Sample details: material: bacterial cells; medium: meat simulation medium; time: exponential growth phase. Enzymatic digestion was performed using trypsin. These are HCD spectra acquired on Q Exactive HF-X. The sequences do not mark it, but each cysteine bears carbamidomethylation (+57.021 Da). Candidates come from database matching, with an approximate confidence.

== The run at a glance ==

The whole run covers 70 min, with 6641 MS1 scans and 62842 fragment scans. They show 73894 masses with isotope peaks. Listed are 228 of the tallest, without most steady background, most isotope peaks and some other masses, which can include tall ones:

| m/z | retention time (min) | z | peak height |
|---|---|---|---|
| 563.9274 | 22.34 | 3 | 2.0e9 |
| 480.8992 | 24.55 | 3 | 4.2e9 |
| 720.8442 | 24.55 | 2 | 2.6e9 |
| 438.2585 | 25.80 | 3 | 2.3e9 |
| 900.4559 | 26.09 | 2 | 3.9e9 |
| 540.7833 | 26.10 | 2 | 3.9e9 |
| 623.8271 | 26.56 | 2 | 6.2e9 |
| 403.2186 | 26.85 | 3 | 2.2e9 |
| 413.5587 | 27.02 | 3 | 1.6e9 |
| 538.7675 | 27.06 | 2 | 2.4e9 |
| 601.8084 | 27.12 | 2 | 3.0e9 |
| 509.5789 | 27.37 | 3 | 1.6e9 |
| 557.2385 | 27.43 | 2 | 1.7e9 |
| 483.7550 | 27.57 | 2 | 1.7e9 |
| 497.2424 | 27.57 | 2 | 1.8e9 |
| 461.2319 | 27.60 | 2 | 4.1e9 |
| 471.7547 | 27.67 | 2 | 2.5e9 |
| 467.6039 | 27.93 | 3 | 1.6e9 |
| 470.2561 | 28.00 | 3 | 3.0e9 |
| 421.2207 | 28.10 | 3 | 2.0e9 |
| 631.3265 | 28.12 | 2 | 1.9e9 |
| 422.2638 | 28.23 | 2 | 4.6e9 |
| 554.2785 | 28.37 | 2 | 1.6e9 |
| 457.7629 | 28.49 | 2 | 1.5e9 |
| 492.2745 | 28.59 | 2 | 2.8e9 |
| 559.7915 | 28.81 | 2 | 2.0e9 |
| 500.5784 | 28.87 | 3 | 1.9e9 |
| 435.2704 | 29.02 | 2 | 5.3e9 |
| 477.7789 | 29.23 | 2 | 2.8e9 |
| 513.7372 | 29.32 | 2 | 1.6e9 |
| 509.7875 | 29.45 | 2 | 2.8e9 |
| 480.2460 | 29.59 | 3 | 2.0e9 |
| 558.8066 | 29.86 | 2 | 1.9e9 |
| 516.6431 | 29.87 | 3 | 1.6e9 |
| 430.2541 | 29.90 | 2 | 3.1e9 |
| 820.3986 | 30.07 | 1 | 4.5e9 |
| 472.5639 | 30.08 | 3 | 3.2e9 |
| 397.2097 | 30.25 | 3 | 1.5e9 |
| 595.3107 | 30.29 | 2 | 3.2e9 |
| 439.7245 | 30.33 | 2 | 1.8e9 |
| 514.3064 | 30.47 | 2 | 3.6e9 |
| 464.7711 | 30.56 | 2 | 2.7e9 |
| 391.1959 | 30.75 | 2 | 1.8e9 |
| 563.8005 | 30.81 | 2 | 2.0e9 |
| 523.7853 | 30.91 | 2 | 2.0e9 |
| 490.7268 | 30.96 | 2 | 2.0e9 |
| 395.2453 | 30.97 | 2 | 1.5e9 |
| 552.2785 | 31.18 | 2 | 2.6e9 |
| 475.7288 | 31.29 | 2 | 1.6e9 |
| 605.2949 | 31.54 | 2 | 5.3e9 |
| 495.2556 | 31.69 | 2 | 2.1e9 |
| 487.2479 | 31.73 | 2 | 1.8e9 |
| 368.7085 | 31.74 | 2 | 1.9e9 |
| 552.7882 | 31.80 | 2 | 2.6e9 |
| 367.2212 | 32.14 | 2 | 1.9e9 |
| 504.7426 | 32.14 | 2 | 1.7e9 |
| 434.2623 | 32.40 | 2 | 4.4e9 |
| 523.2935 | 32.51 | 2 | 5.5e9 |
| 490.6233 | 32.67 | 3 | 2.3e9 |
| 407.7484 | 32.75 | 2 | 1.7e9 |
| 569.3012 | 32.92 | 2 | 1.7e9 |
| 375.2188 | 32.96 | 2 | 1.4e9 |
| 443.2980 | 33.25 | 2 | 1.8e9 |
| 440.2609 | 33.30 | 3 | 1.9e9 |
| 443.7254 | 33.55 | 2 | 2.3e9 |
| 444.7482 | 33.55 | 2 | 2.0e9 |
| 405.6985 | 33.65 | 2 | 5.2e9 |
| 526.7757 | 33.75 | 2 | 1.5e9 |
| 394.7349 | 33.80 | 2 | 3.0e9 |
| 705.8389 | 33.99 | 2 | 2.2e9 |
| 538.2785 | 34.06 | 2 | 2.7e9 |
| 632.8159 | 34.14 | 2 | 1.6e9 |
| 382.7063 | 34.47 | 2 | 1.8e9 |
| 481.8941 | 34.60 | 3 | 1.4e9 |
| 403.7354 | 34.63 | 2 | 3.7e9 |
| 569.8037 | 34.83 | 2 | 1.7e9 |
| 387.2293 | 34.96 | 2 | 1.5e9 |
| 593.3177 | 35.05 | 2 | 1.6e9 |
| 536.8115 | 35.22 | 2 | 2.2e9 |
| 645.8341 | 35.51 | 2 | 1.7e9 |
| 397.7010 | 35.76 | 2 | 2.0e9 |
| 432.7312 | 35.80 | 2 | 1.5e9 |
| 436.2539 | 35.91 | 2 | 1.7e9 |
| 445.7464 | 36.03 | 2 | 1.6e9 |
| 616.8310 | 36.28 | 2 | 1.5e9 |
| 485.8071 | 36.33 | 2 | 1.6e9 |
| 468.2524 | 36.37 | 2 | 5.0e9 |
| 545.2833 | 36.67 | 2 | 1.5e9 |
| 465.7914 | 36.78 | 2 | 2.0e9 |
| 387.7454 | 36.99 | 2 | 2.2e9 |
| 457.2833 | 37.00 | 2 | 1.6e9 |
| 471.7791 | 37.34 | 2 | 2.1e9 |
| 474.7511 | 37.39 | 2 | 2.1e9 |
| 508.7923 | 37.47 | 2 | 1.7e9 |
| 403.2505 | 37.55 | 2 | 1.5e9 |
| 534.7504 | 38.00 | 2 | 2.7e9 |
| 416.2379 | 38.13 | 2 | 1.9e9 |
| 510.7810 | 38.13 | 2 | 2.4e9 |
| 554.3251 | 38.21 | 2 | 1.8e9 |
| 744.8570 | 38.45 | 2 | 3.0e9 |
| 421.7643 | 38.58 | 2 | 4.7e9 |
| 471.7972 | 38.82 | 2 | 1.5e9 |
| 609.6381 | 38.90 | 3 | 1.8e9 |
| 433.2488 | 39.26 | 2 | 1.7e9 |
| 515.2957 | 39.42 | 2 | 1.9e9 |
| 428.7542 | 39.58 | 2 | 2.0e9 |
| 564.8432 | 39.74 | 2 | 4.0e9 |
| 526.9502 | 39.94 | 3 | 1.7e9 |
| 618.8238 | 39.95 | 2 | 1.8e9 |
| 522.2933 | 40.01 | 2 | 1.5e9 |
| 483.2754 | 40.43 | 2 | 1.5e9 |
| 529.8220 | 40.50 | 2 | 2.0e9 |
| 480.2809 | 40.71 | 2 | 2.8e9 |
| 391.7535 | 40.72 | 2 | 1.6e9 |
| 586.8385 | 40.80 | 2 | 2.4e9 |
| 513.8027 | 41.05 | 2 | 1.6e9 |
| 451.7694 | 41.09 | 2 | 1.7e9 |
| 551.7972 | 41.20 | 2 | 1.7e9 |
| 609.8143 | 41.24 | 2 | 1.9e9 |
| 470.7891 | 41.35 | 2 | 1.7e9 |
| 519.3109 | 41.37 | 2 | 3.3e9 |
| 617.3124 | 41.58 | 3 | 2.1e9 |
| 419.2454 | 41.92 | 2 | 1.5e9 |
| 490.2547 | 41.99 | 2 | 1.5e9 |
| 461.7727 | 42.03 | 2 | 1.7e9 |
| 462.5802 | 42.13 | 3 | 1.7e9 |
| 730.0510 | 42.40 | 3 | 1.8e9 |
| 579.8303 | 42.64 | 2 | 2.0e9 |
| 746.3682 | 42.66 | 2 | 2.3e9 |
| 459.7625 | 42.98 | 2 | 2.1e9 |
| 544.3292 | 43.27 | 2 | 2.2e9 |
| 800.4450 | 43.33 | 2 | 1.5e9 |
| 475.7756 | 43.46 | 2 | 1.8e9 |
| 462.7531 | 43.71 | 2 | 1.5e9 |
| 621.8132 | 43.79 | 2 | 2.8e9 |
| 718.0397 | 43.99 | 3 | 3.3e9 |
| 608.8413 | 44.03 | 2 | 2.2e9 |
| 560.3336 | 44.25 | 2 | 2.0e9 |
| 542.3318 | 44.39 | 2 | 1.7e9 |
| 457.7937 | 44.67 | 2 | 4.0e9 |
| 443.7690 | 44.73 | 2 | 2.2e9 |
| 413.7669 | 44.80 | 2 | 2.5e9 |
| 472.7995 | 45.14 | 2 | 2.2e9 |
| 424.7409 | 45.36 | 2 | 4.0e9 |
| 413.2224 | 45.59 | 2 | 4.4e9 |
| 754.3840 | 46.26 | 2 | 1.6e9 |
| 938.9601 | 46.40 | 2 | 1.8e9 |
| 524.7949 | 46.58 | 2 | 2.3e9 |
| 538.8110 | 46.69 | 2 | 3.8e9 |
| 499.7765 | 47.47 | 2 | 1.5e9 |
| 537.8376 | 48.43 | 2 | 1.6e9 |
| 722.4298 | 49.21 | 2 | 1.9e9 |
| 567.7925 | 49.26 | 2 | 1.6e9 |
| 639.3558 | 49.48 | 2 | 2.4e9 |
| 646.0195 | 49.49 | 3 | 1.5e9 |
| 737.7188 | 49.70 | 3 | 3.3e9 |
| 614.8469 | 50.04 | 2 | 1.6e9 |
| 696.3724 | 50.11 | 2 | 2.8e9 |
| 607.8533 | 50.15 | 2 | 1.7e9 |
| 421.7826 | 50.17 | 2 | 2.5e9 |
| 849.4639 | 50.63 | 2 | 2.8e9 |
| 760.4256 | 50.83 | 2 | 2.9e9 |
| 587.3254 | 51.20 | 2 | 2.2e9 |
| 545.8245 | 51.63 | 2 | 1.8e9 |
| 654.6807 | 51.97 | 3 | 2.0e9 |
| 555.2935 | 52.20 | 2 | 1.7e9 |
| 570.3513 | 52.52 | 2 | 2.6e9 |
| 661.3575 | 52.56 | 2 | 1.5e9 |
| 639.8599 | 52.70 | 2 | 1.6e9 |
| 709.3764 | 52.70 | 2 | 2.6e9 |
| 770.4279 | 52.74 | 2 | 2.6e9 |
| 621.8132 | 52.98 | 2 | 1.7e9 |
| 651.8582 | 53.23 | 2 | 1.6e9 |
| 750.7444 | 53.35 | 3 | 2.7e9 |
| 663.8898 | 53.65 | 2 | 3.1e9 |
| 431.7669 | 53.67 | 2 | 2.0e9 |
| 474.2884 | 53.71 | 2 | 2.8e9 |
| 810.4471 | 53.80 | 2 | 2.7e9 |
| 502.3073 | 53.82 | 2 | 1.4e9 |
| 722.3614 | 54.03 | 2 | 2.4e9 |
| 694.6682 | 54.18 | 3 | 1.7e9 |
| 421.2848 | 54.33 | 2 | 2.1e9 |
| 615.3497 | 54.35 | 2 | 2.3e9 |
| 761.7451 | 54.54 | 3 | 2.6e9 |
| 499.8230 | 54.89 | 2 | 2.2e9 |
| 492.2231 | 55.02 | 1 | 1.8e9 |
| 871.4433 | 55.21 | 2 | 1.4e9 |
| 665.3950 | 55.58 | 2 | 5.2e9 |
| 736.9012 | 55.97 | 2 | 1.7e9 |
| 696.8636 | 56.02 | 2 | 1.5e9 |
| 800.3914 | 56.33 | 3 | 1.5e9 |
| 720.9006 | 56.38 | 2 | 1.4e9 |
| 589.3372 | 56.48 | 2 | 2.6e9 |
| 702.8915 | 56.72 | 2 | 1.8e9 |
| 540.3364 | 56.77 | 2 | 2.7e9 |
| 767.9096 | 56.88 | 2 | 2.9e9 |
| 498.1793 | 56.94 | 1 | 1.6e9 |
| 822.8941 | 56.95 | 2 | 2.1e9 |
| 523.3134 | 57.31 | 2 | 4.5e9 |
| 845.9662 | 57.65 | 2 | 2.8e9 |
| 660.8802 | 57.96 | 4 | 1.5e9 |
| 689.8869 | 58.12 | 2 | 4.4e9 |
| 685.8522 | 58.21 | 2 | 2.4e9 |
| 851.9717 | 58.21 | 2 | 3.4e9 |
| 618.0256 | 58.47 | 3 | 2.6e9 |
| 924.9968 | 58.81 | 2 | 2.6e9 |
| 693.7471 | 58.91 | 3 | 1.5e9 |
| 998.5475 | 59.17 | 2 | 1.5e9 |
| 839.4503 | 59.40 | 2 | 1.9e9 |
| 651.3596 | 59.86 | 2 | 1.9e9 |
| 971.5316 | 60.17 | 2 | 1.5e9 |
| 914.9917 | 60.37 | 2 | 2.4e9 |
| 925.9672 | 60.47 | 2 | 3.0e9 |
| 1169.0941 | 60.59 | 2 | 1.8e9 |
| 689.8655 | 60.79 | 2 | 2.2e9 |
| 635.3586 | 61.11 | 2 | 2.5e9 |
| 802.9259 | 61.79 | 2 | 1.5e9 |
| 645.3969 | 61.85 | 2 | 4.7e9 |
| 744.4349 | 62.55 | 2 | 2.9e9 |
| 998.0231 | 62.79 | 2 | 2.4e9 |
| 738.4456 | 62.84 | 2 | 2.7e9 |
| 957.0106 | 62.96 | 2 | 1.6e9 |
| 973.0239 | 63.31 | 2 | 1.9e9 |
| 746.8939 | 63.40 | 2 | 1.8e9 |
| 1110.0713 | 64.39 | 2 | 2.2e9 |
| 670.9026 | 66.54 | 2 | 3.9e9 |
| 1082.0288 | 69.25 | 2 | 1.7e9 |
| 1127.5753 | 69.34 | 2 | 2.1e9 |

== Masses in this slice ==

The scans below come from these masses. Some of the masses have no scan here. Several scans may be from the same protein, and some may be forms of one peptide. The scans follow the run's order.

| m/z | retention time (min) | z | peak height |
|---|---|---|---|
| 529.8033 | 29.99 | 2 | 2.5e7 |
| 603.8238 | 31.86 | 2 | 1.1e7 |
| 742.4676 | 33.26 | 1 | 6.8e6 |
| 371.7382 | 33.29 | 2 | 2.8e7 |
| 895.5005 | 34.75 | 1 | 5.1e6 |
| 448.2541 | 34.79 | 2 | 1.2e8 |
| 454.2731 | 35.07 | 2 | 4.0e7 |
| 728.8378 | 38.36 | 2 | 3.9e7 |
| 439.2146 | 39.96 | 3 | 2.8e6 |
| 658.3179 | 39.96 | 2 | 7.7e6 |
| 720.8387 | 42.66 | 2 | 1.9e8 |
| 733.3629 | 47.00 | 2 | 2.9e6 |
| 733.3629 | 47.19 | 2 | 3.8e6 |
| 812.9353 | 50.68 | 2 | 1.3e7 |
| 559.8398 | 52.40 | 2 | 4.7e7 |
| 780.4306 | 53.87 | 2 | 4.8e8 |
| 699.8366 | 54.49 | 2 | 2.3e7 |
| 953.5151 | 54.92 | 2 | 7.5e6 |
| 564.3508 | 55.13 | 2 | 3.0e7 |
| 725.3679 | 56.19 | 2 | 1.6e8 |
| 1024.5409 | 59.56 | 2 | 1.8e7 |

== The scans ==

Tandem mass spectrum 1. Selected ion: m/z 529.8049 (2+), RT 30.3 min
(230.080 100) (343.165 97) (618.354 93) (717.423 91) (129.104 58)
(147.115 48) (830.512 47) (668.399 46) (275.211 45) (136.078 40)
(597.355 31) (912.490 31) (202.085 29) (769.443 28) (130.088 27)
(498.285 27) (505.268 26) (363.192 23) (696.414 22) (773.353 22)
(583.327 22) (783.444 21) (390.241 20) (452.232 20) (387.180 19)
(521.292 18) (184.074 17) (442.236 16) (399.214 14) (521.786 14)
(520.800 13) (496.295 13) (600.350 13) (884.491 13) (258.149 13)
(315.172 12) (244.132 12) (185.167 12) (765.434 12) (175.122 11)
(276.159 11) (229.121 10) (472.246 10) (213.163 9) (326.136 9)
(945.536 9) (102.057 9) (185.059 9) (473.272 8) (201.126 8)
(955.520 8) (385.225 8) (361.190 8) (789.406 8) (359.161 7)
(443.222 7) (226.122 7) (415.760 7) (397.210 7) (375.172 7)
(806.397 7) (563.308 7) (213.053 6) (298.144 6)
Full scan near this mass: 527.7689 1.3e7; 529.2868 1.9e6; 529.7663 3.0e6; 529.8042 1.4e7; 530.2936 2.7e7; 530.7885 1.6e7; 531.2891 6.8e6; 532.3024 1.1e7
Annotation: y_1-H2O at 129.10, y_1 at 147.12, b_8 at 912.49, y_1-NH3 at 130.09, y_3 at 363.19, b_6 at 696.41, b_5 at 583.33, b_7 at 783.44, precursor-NH3++ at 521.29, precursor-H2O++ at 520.80, b_4 at 496.30, y_8-H2O at 884.49, y_2-H2O at 258.15, b_7-H2O at 765.43, y_2 at 276.16, E immonium at 102.06, y_7 at 789.41, y_5 at 563.31
Matches:
* RLPESISEK, probability 99%

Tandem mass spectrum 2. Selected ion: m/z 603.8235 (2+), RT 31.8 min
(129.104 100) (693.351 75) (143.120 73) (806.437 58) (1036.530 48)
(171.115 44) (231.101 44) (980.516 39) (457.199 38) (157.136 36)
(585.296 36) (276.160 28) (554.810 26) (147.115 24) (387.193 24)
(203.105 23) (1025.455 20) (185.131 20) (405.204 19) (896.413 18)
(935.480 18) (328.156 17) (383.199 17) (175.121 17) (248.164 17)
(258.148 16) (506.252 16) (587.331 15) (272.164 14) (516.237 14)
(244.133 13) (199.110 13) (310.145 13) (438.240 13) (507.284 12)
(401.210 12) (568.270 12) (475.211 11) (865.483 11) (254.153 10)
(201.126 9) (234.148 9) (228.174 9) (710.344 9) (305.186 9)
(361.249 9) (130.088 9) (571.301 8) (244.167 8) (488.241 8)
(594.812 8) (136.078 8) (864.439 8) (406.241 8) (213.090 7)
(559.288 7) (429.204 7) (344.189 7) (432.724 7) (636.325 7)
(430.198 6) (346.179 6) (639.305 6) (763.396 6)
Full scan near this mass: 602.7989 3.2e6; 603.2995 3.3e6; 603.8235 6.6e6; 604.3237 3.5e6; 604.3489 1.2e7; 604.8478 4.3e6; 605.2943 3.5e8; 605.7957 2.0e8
Annotation: y_1-H2O at 129.10, y_7 at 693.35, a_2 at 143.12, y_8 at 806.44, y_10 at 1036.53, b_2 at 171.12, y_1 at 147.12, y_9 at 935.48, b_4-H2O at 383.20, b_3 at 272.16, y_5 at 507.28, b_4 at 401.21, b_3-H2O at 254.15, y_2 at 234.15, y_3 at 305.19, y_1-NH3 at 130.09, a_3 at 244.17, precursor-H2O++ at 594.81, internal-ELGE at 429.20, y_6 at 636.33
Matches:
* AVTELGETTASK, probability 99%

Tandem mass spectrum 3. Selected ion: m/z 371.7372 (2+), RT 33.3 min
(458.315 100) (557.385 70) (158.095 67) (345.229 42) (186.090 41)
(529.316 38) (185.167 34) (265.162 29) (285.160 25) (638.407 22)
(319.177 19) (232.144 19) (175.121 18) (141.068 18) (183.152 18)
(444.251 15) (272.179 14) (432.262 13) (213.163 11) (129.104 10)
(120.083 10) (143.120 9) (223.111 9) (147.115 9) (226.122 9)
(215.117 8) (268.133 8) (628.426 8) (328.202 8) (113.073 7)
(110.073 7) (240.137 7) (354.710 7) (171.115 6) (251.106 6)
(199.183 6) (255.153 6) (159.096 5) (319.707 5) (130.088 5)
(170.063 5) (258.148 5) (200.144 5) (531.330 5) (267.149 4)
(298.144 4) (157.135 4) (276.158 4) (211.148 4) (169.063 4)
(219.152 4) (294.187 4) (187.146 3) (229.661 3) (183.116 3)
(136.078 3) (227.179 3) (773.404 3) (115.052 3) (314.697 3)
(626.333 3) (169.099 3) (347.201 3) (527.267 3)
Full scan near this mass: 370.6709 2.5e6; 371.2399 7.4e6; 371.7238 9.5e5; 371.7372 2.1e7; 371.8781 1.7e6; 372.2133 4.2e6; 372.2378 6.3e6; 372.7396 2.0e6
Annotation: y_4 at 458.32, y_5 at 557.39, a_2 at 158.10, y_3 at 345.23, b_2 at 186.09, internal-VI-CO at 185.17, b_3 at 285.16, y_2 at 232.14, y_1 at 175.12, internal-VI at 213.16, internal-AV-CO at 143.12, y_2-NH3 at 215.12, b_3-NH3 at 268.13, y_6 at 628.43, y_3-NH3 at 328.20, internal-AV at 171.12, internal-II-CO at 199.18, b_3-H2O at 267.15, b_2-NH3 at 169.06, y_4++ at 229.66, internal-II at 227.18
Matches:
* NAVIIGR, probability 99%

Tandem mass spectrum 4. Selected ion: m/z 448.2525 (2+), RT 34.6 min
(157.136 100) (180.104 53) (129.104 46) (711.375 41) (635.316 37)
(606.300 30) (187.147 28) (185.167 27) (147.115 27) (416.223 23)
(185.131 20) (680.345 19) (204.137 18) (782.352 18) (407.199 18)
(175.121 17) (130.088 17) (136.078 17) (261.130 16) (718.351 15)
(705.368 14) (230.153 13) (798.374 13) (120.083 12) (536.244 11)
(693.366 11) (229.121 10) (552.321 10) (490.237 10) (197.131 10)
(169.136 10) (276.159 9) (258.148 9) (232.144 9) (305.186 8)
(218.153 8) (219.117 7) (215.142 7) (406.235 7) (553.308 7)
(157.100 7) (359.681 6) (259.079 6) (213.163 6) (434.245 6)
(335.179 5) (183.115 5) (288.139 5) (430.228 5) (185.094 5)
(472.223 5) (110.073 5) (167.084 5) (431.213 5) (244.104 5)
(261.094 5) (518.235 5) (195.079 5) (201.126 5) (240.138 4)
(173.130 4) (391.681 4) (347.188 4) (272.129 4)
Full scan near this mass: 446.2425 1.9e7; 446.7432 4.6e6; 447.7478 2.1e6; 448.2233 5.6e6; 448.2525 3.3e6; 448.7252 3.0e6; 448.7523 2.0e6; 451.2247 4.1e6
Annotation: a_2 at 157.14, y_7 at 711.38, b_2 at 185.13, y_2 at 204.14, internal-GTFT at 407.20, F immonium at 120.08, y_7-H2O at 693.37, y_3 at 305.19, y_4 at 406.24, y_5 at 553.31, y_7-H2O++ at 347.19
Matches:
* AIGTFTTKG, probability 99%

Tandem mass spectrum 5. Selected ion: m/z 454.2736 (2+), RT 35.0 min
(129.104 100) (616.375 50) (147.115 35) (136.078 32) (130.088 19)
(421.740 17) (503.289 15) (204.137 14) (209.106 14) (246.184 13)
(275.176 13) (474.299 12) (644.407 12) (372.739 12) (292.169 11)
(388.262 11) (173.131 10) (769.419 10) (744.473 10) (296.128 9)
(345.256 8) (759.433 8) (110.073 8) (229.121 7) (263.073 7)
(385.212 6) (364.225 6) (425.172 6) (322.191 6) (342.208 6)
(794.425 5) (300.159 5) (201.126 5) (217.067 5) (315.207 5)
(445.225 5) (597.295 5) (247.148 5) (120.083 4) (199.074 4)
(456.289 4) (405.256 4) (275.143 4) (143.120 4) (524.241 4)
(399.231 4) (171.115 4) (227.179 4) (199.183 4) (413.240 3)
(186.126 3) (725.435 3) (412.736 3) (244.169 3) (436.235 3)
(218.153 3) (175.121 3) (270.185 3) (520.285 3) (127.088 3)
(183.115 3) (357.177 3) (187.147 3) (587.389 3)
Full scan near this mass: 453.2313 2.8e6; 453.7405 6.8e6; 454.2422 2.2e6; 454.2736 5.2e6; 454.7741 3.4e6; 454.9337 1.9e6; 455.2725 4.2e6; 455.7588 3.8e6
Annotation: y_1-H2O at 129.10, y_6 at 616.38, y_1 at 147.12, Y immonium at 136.08, y_1-NH3 at 130.09, y_5 at 503.29, y_2 at 204.14, y_3 at 275.18, y_7++ at 372.74, b_2 at 292.17, y_4 at 388.26, y_7 at 744.47, y_7-NH3++ at 364.23, internal-IDI at 342.21, internal-DIA at 300.16, b_3 at 405.26, b_2-NH3 at 275.14, y_2-H2O at 186.13, b_4 at 520.29
Matches:
* YKIDIAGK, probability 99%

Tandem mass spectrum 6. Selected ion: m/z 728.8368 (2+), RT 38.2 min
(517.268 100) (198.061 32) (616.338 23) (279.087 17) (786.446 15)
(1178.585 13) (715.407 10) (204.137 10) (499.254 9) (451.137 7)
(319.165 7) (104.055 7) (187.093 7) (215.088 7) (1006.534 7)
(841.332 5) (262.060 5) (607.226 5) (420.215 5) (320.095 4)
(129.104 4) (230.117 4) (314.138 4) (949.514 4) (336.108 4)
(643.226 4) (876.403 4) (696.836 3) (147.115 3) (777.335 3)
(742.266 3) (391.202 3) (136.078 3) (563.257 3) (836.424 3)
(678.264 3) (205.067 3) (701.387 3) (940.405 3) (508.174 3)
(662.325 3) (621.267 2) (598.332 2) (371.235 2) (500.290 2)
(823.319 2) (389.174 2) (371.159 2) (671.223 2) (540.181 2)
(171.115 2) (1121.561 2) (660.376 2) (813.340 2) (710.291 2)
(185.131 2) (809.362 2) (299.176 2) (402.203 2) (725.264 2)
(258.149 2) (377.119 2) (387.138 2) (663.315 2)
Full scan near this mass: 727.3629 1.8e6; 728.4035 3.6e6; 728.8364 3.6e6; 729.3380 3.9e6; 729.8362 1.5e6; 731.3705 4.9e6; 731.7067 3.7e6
Annotation: y_5 at 517.27, y_6 at 616.34, b_2 at 279.09, y_8 at 786.45, y_12 at 1178.59, y_7 at 715.41, y_2 at 204.14, y_5-H2O at 499.25, b_4 at 451.14, y_3 at 319.17, M immonium at 104.06, b_2-CH4SO at 215.09, y_10 at 1006.53, b_8 at 841.33, b_6-CH4SO at 607.23, y_4 at 420.22, internal-M(ox)GD at 320.10, y_1-H2O at 129.10, internal-PTD at 314.14, y_9 at 949.51, b_3 at 336.11, a_6 at 643.23, b_9-CH4SO at 876.40, precursor-CH4SO++ at 696.84, y_1 at 147.12, b_8-CH4SO at 777.34, b_7 at 742.27, internal-GYAV at 391.20, Y immonium at 136.08, b_7-CH4SO at 678.26, internal-M(ox)G at 205.07, b_9 at 940.41, y_6-H2O at 598.33, b_8-H2O at 823.32, internal-PTDG at 371.16, b_6 at 671.22, internal-AV at 171.12, y_11 at 1121.56, a_8 at 813.34, y_4-H2O at 402.20, internal-M(ox)GDG at 377.12, b_4-CH4SO at 387.14, y_13++ at 663.32
Matches:
* MM(ox)GDGYAVVPTDGK, probability 95%

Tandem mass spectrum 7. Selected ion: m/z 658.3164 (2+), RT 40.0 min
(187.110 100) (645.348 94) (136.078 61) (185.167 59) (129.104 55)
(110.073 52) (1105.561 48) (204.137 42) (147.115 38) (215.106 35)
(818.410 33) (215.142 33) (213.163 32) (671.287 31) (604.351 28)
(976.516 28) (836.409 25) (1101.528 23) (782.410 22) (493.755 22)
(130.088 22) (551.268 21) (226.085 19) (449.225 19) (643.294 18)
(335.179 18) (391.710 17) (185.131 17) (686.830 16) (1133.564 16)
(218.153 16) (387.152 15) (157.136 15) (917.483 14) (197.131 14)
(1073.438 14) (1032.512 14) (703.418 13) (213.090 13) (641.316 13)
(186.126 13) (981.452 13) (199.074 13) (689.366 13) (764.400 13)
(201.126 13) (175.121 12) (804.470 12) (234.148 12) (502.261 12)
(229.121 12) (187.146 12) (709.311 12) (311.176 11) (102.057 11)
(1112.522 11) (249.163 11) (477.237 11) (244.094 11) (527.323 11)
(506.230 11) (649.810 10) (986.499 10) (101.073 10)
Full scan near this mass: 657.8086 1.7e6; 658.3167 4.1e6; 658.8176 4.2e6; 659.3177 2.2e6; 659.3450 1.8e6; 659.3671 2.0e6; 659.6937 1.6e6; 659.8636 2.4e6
Annotation: a_2 at 187.11, y_6 at 645.35, y_1-H2O at 129.10, H immonium at 110.07, y_2 at 204.14, y_1 at 147.12, b_2 at 215.11, b_6 at 671.29, y_10 at 1101.53, y_7 at 782.41, y_9++ at 493.76, y_1-NH3 at 130.09, y_10++ at 551.27, y_4 at 449.23, a_6 at 643.29, y_3 at 335.18, y_7++ at 391.71, b_4 at 387.15, internal-PV at 197.13, y_2-H2O at 186.13, b_9 at 981.45, internal-PVN at 311.18, precursor-NH3++ at 649.81, y_9 at 986.50
Matches:
* DVDGFHPVNMGK, probability 99%

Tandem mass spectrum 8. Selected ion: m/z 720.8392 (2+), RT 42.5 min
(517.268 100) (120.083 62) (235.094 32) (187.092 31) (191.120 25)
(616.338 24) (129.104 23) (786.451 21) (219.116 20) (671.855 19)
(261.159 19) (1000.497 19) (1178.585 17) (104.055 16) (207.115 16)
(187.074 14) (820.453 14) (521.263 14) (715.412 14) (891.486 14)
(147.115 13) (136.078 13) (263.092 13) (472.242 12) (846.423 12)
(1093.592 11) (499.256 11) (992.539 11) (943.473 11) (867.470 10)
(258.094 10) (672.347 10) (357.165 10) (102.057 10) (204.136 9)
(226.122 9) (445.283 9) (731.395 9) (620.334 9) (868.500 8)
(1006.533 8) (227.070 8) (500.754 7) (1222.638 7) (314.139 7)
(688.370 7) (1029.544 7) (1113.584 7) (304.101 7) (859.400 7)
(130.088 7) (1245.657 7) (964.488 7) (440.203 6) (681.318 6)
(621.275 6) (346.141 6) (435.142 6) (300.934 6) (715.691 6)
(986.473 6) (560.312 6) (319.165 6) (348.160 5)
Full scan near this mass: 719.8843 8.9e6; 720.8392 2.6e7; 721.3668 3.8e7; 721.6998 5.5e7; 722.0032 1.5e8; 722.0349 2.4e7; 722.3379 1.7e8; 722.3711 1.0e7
Compared with scan 6, the neutral mass is about 16.00 Da lighter. Shared peaks include scan 6's y_2, y_3, y_5, y_6, y_7, y_8, y_10 and y_12. Moved by the same mass: that scan's b_2 to 263.09, b_4 to 435.14.
Annotation: y_5 at 517.27, a_2 at 235.09, y_6 at 616.34, y_1-H2O at 129.10, y_8 at 786.45, y_12 at 1178.59, M immonium at 104.06, y_7 at 715.41, y_1 at 147.12, Y immonium at 136.08, b_2 at 263.09, y_5-H2O at 499.26, y_2 at 204.14, y_10 at 1006.53, internal-PTD at 314.14, internal-MGD at 304.10, y_1-NH3 at 130.09, b_4 at 435.14, y_3 at 319.17
Matches:
* MMGDGYAVVPTDGK, probability 99%
Probable second peptide in the scan: AFETTASLVGSTEK/2 at m/z 720.87, with b_2 at 219.12, b_3 at 348.16, y_5 at 521.26, y_6 at 620.33, y_8 at 820.45, y_9 at 891.49, y_10 at 992.54, y_11 at 1093.59, y_12 at 1222.64

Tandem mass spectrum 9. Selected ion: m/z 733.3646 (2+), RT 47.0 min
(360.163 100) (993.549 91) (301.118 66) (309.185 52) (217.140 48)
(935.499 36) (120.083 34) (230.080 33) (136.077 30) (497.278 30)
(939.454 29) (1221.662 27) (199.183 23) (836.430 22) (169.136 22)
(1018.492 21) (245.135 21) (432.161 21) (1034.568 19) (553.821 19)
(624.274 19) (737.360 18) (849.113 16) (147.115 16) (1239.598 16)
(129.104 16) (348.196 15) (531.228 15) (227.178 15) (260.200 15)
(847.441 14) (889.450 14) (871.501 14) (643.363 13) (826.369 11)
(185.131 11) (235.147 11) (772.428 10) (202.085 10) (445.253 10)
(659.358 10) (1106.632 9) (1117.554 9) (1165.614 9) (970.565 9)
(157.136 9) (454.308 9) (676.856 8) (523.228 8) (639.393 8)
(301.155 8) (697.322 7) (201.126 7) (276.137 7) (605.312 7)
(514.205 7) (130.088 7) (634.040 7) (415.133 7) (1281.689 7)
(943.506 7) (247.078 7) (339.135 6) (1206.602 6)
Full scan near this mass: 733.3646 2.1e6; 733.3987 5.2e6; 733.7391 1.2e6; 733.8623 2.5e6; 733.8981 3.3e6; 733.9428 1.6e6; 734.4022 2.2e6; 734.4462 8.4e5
Annotation: b_3 at 301.12, y_8 at 935.50, b_2 at 230.08, y_7 at 836.43, b_4 at 432.16, y_9 at 1034.57, y_5 at 624.27, y_6 at 737.36, y_1 at 147.12, y_1-H2O at 129.10, b_5 at 531.23, y_8-CH4SO at 871.50, y_7-CH4SO at 772.43, a_2 at 202.09, y_10 at 1165.61, y_9-CH4SO at 970.57, y_4 at 523.23, b_5-NH3 at 514.21, y_1-NH3 at 130.09, b_4-NH3 at 415.13, b_9 at 943.51
Matches:
* DNAMVVVITNM(ox)DK, probability 99%
Probable second peptide in the scan: IMDLPQEHLEIK/2 at m/z 733.40, with b_2 at 245.14, y_2 at 260.20, b_3 at 360.16, y_5 at 639.39, y_8 at 993.55, y_9 at 1106.63, b_10 at 1206.60, y_10 at 1221.66

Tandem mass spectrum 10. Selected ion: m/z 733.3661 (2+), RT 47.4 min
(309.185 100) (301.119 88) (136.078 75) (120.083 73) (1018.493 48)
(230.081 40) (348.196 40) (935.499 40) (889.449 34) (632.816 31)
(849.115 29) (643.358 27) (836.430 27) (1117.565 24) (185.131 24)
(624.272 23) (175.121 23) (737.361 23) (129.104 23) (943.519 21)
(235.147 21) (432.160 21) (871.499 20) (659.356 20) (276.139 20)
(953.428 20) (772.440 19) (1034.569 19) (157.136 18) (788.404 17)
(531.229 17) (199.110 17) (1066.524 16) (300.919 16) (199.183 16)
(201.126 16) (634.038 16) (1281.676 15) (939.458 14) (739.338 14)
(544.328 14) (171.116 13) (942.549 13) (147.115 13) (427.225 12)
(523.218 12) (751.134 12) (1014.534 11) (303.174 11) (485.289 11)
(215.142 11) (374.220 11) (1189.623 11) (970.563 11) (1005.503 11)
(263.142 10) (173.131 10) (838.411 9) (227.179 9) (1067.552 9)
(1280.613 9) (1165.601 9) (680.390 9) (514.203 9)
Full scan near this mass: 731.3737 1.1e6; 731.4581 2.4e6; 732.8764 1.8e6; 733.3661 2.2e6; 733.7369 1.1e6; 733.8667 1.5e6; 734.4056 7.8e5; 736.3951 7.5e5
The same precursor as scan 9 and at about the same time. Recurring here: that scan's b_5, y_1, y_5, y_6, y_7, y_8, y_9 and y_10.
Annotation: b_3 at 301.12, b_2 at 230.08, y_8 at 935.50, y_7 at 836.43, y_5 at 624.27, y_6 at 737.36, y_1-H2O at 129.10, b_4 at 432.16, y_8-CH4SO at 871.50, y_9 at 1034.57, b_5 at 531.23, y_1 at 147.12, y_9-CH4SO at 970.56, y_10 at 1165.60, b_5-NH3 at 514.20
Matches:
* DNAMVVVITNM(ox)DK, probability 99%

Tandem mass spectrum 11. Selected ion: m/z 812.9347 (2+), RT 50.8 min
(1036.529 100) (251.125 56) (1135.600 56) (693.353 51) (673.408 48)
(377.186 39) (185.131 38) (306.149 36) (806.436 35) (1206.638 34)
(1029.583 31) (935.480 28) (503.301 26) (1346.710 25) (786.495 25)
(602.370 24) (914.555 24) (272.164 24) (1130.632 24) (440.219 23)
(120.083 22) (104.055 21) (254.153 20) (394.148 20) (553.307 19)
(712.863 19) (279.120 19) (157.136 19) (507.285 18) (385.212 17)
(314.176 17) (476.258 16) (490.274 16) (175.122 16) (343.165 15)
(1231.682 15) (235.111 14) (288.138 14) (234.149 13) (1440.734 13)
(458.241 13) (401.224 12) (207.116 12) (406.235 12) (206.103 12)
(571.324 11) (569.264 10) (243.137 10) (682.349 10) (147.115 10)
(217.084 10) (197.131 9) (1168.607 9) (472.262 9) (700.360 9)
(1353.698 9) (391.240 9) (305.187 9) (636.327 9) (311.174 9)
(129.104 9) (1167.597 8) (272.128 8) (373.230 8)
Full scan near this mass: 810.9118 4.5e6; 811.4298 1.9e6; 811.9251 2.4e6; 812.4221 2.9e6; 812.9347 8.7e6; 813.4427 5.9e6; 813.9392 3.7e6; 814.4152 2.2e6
Compared with scan 2, the neutral mass is about 418.22 Da heavier. Recurring here: that scan's y_2, y_3, y_5, y_6, y_7, y_8, y_9 and y_10.
Annotation: y_10 at 1036.53, y_11 at 1135.60, y_7 at 693.35, internal-ASFA at 377.19, b_2 at 185.13, internal-ASF at 306.15, y_8 at 806.44, y_12 at 1206.64, y_9 at 935.48, b_3 at 272.16, F immonium at 120.08, b_3-H2O at 254.15, a_2 at 157.14, y_5 at 507.29, b_5 at 490.27, internal-SF at 235.11, internal-ASF-H2O at 288.14, y_2 at 234.15, y_14 at 1440.73, b_4-H2O at 401.22, internal-SF-CO at 207.12, y_4 at 406.24, internal-EL at 243.14, y_1 at 147.12, b_5-H2O at 472.26, y_13 at 1353.70, y_3 at 305.19, y_6 at 636.33, y_1-H2O at 129.10
Matches:
* IASFAVTELGETTASK, probability 99%
Probable second peptide in the scan: MFDTTDQLAVNTIR/2 at m/z 812.91, with y_1 at 175.12, b_2 at 279.12, b_3 at 394.15, y_4 at 503.30, y_5 at 602.37, y_6 at 673.41, y_7 at 786.50, y_8 at 914.56, y_9 at 1029.58, y_10 at 1130.63, y_11 at 1231.68, y_12 at 1346.71

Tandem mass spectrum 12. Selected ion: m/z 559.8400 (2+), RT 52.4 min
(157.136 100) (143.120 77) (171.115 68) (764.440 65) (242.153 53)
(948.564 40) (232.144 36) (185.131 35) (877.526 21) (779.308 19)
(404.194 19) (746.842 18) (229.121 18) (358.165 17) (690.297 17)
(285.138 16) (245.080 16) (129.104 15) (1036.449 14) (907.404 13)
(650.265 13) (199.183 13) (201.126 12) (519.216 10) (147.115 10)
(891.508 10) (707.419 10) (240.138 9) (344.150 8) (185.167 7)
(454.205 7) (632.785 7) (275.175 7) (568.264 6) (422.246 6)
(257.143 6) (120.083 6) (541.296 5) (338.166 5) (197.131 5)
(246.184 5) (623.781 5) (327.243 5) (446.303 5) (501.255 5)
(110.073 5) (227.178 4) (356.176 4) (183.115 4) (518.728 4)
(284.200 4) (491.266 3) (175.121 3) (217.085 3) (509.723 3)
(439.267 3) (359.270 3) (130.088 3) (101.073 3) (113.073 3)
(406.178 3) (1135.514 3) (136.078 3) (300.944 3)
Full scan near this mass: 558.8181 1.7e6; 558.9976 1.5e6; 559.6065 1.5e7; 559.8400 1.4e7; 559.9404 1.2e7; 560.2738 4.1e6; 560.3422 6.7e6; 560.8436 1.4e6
Annotation: a_2 at 143.12, b_2 at 171.12, y_7 at 764.44, b_3 at 242.15, y_9 at 948.56, y_8 at 877.53, y_1-H2O at 129.10, y_1 at 147.12, y_6 at 707.42, F immonium at 120.08, y_2 at 246.18, y_4 at 446.30, internal-VAL at 284.20, y_8++ at 439.27, y_3 at 359.27, y_1-NH3 at 130.09, internal-GFNS at 406.18
Matches:
* AVALGFNSLVK, probability 99%

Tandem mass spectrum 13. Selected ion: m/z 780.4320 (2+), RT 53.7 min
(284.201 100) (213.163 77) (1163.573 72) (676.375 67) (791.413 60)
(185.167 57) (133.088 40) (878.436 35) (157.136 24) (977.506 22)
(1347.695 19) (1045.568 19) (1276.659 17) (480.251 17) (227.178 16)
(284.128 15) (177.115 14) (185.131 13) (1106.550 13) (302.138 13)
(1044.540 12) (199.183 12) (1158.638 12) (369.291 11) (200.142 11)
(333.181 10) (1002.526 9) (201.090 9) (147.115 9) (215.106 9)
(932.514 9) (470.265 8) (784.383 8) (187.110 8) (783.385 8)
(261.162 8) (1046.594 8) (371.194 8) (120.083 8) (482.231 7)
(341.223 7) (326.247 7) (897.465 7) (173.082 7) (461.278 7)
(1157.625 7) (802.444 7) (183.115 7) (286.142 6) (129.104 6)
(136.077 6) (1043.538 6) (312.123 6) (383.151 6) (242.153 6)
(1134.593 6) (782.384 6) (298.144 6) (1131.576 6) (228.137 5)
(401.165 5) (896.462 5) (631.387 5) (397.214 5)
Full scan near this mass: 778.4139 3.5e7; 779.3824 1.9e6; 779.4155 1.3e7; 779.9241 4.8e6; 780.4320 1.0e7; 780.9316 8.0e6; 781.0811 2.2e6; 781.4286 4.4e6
Annotation: b_3 at 284.20, b_2 at 213.16, y_11 at 1163.57, y_6 at 676.38, a_2 at 185.17, y_8 at 878.44, internal-IA-CO at 157.14, y_9 at 977.51, y_13 at 1347.70, y_12 at 1276.66, y_4 at 480.25, internal-VSD-H2O at 284.13, internal-IA at 185.13, y_10 at 1106.55, internal-VSD at 302.14, y_3 at 333.18, y_1 at 147.12, internal-VS at 187.11, F immonium at 120.08, internal-GEV at 286.14, y_1-H2O at 129.10, internal-AIG at 242.15
Matches:
* VIAIGEVSDPVFGEK, probability 99%

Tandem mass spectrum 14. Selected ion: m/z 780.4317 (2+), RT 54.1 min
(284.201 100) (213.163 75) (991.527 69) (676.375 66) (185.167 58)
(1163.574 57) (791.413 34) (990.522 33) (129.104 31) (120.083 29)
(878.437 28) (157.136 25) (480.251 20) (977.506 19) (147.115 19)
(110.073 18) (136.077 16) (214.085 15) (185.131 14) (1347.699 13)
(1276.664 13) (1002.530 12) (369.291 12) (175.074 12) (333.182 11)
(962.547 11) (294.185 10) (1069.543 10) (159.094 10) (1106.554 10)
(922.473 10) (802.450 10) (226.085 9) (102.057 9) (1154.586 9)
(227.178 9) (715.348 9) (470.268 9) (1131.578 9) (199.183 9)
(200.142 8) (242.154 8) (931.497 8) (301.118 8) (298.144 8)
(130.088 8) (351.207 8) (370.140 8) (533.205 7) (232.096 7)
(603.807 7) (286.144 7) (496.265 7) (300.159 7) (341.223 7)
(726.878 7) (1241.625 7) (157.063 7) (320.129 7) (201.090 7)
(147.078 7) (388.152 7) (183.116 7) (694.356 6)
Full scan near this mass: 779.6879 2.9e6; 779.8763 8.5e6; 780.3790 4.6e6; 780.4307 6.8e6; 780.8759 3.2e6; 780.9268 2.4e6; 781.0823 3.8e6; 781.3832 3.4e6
Same precursor as scan 13 and at about the same time. Recurring here: that scan's y_4, y_6, y_8, y_9, y_10, y_11, y_12 and y_13.
Annotation: b_3 at 284.20, b_2 at 213.16, y_6 at 676.38, a_2 at 185.17, y_11 at 1163.57, y_1-H2O at 129.10, F immonium at 120.08, y_8 at 878.44, internal-IA-CO at 157.14, y_4 at 480.25, y_9 at 977.51, y_1 at 147.12, internal-IA at 185.13, y_13 at 1347.70, y_12 at 1276.66, y_3 at 333.18, y_10 at 1106.55, E immonium at 102.06, internal-AIG at 242.15, y_1-NH3 at 130.09, internal-GEV at 286.14, internal-IGE at 300.16
Matches:
* VIAIGEVSDPVFGEK, probability 99%

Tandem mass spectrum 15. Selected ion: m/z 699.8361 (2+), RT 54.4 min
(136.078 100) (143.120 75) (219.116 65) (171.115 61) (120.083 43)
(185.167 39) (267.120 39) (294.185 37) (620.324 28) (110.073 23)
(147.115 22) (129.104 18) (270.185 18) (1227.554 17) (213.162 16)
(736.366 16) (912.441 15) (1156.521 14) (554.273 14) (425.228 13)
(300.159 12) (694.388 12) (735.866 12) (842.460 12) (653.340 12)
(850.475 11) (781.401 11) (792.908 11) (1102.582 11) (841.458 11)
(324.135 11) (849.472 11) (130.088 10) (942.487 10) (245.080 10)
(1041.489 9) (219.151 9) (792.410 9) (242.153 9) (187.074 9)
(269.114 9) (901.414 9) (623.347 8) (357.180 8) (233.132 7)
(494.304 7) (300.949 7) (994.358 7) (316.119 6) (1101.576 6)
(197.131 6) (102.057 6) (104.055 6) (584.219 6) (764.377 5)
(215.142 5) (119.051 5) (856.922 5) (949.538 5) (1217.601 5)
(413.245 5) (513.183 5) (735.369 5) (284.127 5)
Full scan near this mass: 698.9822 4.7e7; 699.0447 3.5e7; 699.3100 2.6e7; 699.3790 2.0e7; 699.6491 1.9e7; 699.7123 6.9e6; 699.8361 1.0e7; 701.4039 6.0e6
Annotation: a_2 at 143.12, b_2 at 171.12, F immonium at 120.08, y_2 at 294.19, y_1 at 147.12, y_1-H2O at 129.10, y_10 at 1227.55, y_7 at 912.44, y_9 at 1156.52, y_4 at 554.27, y_3 at 425.23, internal-LAD at 300.16, y_5 at 653.34, y_6 at 781.40, y_1-NH3 at 130.09, y_8 at 1041.49, b_3 at 242.15, b_4 at 357.18, internal-ADE at 316.12, E immonium at 102.06, M immonium at 104.06, y_6-NH3 at 764.38
Matches:
* GLADEMQVEMFK at M+1, probability 99%

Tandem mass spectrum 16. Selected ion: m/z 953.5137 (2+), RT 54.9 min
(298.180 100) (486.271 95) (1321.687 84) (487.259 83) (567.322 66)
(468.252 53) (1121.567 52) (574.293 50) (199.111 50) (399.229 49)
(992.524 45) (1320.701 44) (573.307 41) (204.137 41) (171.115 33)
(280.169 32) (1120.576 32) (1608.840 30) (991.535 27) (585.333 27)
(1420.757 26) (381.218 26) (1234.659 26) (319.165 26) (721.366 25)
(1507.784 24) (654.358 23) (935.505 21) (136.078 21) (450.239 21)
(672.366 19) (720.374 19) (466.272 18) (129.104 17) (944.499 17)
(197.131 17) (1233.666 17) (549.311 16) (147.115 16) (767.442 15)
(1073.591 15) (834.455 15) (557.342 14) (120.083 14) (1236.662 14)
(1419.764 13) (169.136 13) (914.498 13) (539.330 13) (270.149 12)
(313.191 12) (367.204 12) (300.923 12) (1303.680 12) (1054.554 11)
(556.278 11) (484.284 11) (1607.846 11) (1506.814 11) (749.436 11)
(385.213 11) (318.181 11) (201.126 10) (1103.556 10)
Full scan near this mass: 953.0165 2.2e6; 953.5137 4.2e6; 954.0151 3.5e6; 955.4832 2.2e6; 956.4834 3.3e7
Annotation: b_3 at 298.18, y_13 at 1321.69, y_5 at 487.26, b_6-H2O at 567.32, y_9++ at 468.25, y_11 at 1121.57, y_6 at 574.29, b_2 at 199.11, b_4 at 399.23, y_10 at 992.52, y_2 at 204.14, a_2 at 171.12, b_3-H2O at 280.17, y_16 at 1608.84, b_6 at 585.33, y_14 at 1420.76, b_4-H2O at 381.22, y_12 at 1234.66, y_3 at 319.17, y_7 at 721.37, y_15 at 1507.78, b_7-H2O at 654.36, y_9 at 935.51, b_7 at 672.37, y_1-H2O at 129.10, precursor-H2O++ at 944.50, internal-PV at 197.13, y_1 at 147.12, b_8-H2O at 767.44, y_8 at 834.46, a_6 at 557.34, F immonium at 120.08, b_14 at 1419.76, internal-PV-CO at 169.14, b_9 at 914.50, y_13-H2O at 1303.68, b_11-H2O at 1054.55, y_6-H2O at 556.28, internal-PVTSV at 484.28, internal-PVTS at 385.21, internal-VT at 201.13, y_11-H2O at 1103.56
Matches:
* TPVTSVSIEGTLFSPAN(deam)GK, probability 90%

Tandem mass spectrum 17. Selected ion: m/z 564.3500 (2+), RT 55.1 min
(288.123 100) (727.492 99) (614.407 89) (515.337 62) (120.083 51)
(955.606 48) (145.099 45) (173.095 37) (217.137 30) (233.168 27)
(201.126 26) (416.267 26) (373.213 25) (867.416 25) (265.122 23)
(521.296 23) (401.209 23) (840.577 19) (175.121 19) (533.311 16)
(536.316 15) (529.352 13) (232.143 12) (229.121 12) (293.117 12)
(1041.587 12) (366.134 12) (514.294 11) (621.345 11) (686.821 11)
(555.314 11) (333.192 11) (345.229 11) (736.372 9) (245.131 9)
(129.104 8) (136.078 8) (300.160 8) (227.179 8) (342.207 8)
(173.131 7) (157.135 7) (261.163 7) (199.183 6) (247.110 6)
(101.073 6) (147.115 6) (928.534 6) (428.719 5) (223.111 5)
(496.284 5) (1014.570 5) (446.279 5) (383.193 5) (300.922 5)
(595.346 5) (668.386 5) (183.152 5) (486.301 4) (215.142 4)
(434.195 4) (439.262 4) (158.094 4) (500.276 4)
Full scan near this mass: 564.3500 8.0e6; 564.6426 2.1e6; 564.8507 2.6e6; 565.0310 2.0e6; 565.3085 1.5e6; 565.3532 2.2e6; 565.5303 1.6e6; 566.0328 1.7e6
Annotation: b_3 at 288.12, y_7 at 727.49, y_6 at 614.41, y_5 at 515.34, y_9 at 955.61, a_2 at 145.10, b_2 at 173.10, internal-DI-CO at 201.13, y_4 at 416.27, a_4 at 373.21, b_4 at 401.21, y_8 at 840.58, y_1 at 175.12, y_2 at 232.14, internal-DI at 229.12, b_5 at 514.29, y_3 at 345.23, internal-ADI at 300.16, internal-IL at 227.18, internal-DIL at 342.21, internal-IL-CO at 199.18, b_5-H2O at 496.28, b_4-H2O at 383.19, a_5 at 486.30, y_1-NH3 at 158.09
Matches:
* TADILVVAIGR, probability 99%

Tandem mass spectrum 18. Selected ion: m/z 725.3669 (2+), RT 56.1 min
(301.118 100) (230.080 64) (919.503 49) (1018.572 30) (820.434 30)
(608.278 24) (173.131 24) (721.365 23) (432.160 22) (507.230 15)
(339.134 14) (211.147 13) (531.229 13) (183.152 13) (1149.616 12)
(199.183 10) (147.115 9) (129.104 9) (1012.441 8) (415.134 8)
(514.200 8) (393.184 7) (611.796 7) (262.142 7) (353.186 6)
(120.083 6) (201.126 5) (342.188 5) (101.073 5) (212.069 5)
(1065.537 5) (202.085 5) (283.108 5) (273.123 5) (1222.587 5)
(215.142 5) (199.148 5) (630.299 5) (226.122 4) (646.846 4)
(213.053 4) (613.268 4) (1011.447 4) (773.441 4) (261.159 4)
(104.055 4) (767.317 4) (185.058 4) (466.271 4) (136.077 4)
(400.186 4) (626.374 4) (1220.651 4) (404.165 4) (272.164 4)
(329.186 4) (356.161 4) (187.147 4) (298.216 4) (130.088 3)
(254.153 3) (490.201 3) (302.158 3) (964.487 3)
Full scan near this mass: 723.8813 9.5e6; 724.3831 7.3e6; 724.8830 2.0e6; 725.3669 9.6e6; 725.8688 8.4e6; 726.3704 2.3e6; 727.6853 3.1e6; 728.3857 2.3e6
Compared with scan 9, this peptide measures about 16.00 Da lighter. Recurring here: scan 9's b_2, b_3, b_4, b_5 and y_1. Moved by the same mass: that scan's y_4 to 507.23, y_5 to 608.28, y_6 to 721.37, y_7 to 820.43, y_8 to 919.50.
Annotation: b_3 at 301.12, b_2 at 230.08, y_8 at 919.50, y_9 at 1018.57, y_7 at 820.43, y_5 at 608.28, y_6 at 721.37, b_4 at 432.16, y_4 at 507.23, b_5 at 531.23, y_10 at 1149.62, y_1 at 147.12, y_1-H2O at 129.10, b_4-NH3 at 415.13, b_5-NH3 at 514.20, y_3 at 393.18, y_2 at 262.14, b_2-H2O at 212.07, a_2 at 202.09, b_3-H2O at 283.11, a_3 at 273.12, internal-IT at 215.14, internal-VV at 199.15, b_6 at 630.30, b_2-NH3 at 213.05, b_6-NH3 at 613.27, M immonium at 104.06, y_11 at 1220.65, a_4 at 404.17, internal-ITN at 329.19, internal-IT-CO at 187.15, internal-VVV at 298.22, y_1-NH3 at 130.09, y_4-NH3 at 490.20, internal-AMV at 302.16
Matches:
* DNAMVVVITNMDK, probability 99%

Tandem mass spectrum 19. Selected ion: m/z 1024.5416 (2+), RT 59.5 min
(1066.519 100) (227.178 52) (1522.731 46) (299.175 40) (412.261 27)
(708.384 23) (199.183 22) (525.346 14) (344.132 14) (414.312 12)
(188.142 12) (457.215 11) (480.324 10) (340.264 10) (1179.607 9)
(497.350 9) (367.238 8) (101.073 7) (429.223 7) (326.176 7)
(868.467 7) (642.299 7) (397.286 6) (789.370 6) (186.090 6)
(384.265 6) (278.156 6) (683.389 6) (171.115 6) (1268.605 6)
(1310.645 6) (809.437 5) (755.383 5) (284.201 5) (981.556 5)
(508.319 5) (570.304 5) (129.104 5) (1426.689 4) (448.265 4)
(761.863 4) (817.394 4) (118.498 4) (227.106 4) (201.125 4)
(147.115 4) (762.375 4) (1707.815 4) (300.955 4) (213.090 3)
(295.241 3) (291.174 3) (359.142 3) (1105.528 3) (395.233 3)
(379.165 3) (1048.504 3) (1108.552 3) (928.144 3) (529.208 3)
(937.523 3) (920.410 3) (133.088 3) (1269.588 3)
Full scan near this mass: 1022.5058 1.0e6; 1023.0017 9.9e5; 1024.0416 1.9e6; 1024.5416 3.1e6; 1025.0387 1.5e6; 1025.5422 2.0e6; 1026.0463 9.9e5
Annotation: y_9 at 1066.52, b_2 at 227.18, y_13 at 1522.73, internal-IGQ at 299.18, internal-LIGQ at 412.26, y_6 at 708.38, a_2 at 199.18, b_5 at 525.35, internal-PDM at 344.13, internal-PDMI at 457.22, b_3 at 340.26, y_10 at 1179.61, a_5 at 497.35, Q immonium at 101.07, b_8 at 868.47, b_4 at 397.29, internal-GQ at 186.09, y_2 at 278.16, internal-IG at 171.12, y_11 at 1310.65, y_7 at 809.44, internal-LIG at 284.20, b_9 at 981.56, b_5-NH3 at 508.32, y_1-H2O at 129.10, y_4 at 448.27, y_13++ at 761.86, y_1 at 147.12, y_15 at 1707.82, internal-PD at 213.09, internal-PCT at 359.14, y_9-H2O at 1048.50
Matches:
* LLIGQPDMIPCTPYGIMK at M+1, probability 99%

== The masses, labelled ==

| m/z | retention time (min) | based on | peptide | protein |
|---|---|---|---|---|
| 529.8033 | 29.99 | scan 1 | RLPESISEK | folD |
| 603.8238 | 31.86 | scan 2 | AVTELGETTASK | PTS glucose transporter subunit IIA (A0AAW9JYC2) |
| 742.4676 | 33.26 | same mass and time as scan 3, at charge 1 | NAVIIGR | folD |
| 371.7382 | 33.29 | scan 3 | NAVIIGR | folD |
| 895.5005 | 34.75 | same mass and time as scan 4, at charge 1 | AIGTFTTKG | PTS glucose transporter subunit IIA (A0AAW9JYC2) |
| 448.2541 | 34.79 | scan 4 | AIGTFTTKG | PTS glucose transporter subunit IIA (A0AAW9JYC2) |
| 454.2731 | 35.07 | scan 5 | YKIDIAGK | folD |
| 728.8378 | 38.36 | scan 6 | MM(ox)GDGYAVVPTDGK | PTS glucose transporter subunit IIA (A0AAW9JYC2) |
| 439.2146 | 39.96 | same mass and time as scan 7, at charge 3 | DVDGFHPVNMGK | folD |
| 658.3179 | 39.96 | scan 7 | DVDGFHPVNMGK | folD |
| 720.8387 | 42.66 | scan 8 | MMGDGYAVVPTDGK | PTS glucose transporter subunit IIA (A0AAW9JYC2) |
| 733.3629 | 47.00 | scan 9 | DNAMVVVITNM(ox)DK | PTS glucose transporter subunit IIA (A0AAW9JYC2) |
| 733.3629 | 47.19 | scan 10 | DNAMVVVITNM(ox)DK | PTS glucose transporter subunit IIA (A0AAW9JYC2) |
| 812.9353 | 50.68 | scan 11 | IASFAVTELGETTASK | PTS glucose transporter subunit IIA (A0AAW9JYC2) |
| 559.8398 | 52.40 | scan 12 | AVALGFNSLVK | folD |
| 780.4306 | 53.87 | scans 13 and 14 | VIAIGEVSDPVFGEK | PTS glucose transporter subunit IIA (A0AAW9JYC2) |
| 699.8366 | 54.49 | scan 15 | GLADEMQVEMFK at M+1 | folD |
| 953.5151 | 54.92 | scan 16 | TPVTSVSIEGTLFSPAN(deam)GK | PTS glucose transporter subunit IIA (A0AAW9JYC2) |
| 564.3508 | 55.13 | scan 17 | TADILVVAIGR | folD |
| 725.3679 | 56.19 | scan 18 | DNAMVVVITNMDK | PTS glucose transporter subunit IIA (A0AAW9JYC2) |
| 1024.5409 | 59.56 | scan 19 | LLIGQPDMIPCTPYGIMK at M+1 | folD |

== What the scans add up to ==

- Scans 1, 3, 5, 7, 12, 15, 17 and 19: 8 peptides of Bifunctional protein FolD (folD, A0AAW9JXU3). These scans cover residues 5-16, 52-71, 113-142, 147-161 and 196-206 of its 280 residues.
- Scans 2, 4, 6, 8, 9, 10, 11, 13, 14, 16 and 18: 7 peptides of PTS glucose transporter subunit IIA (RAK27_01580, A0AAW9JYC2). These scans cover residues 17-64 and 139-176 of its 176 residues.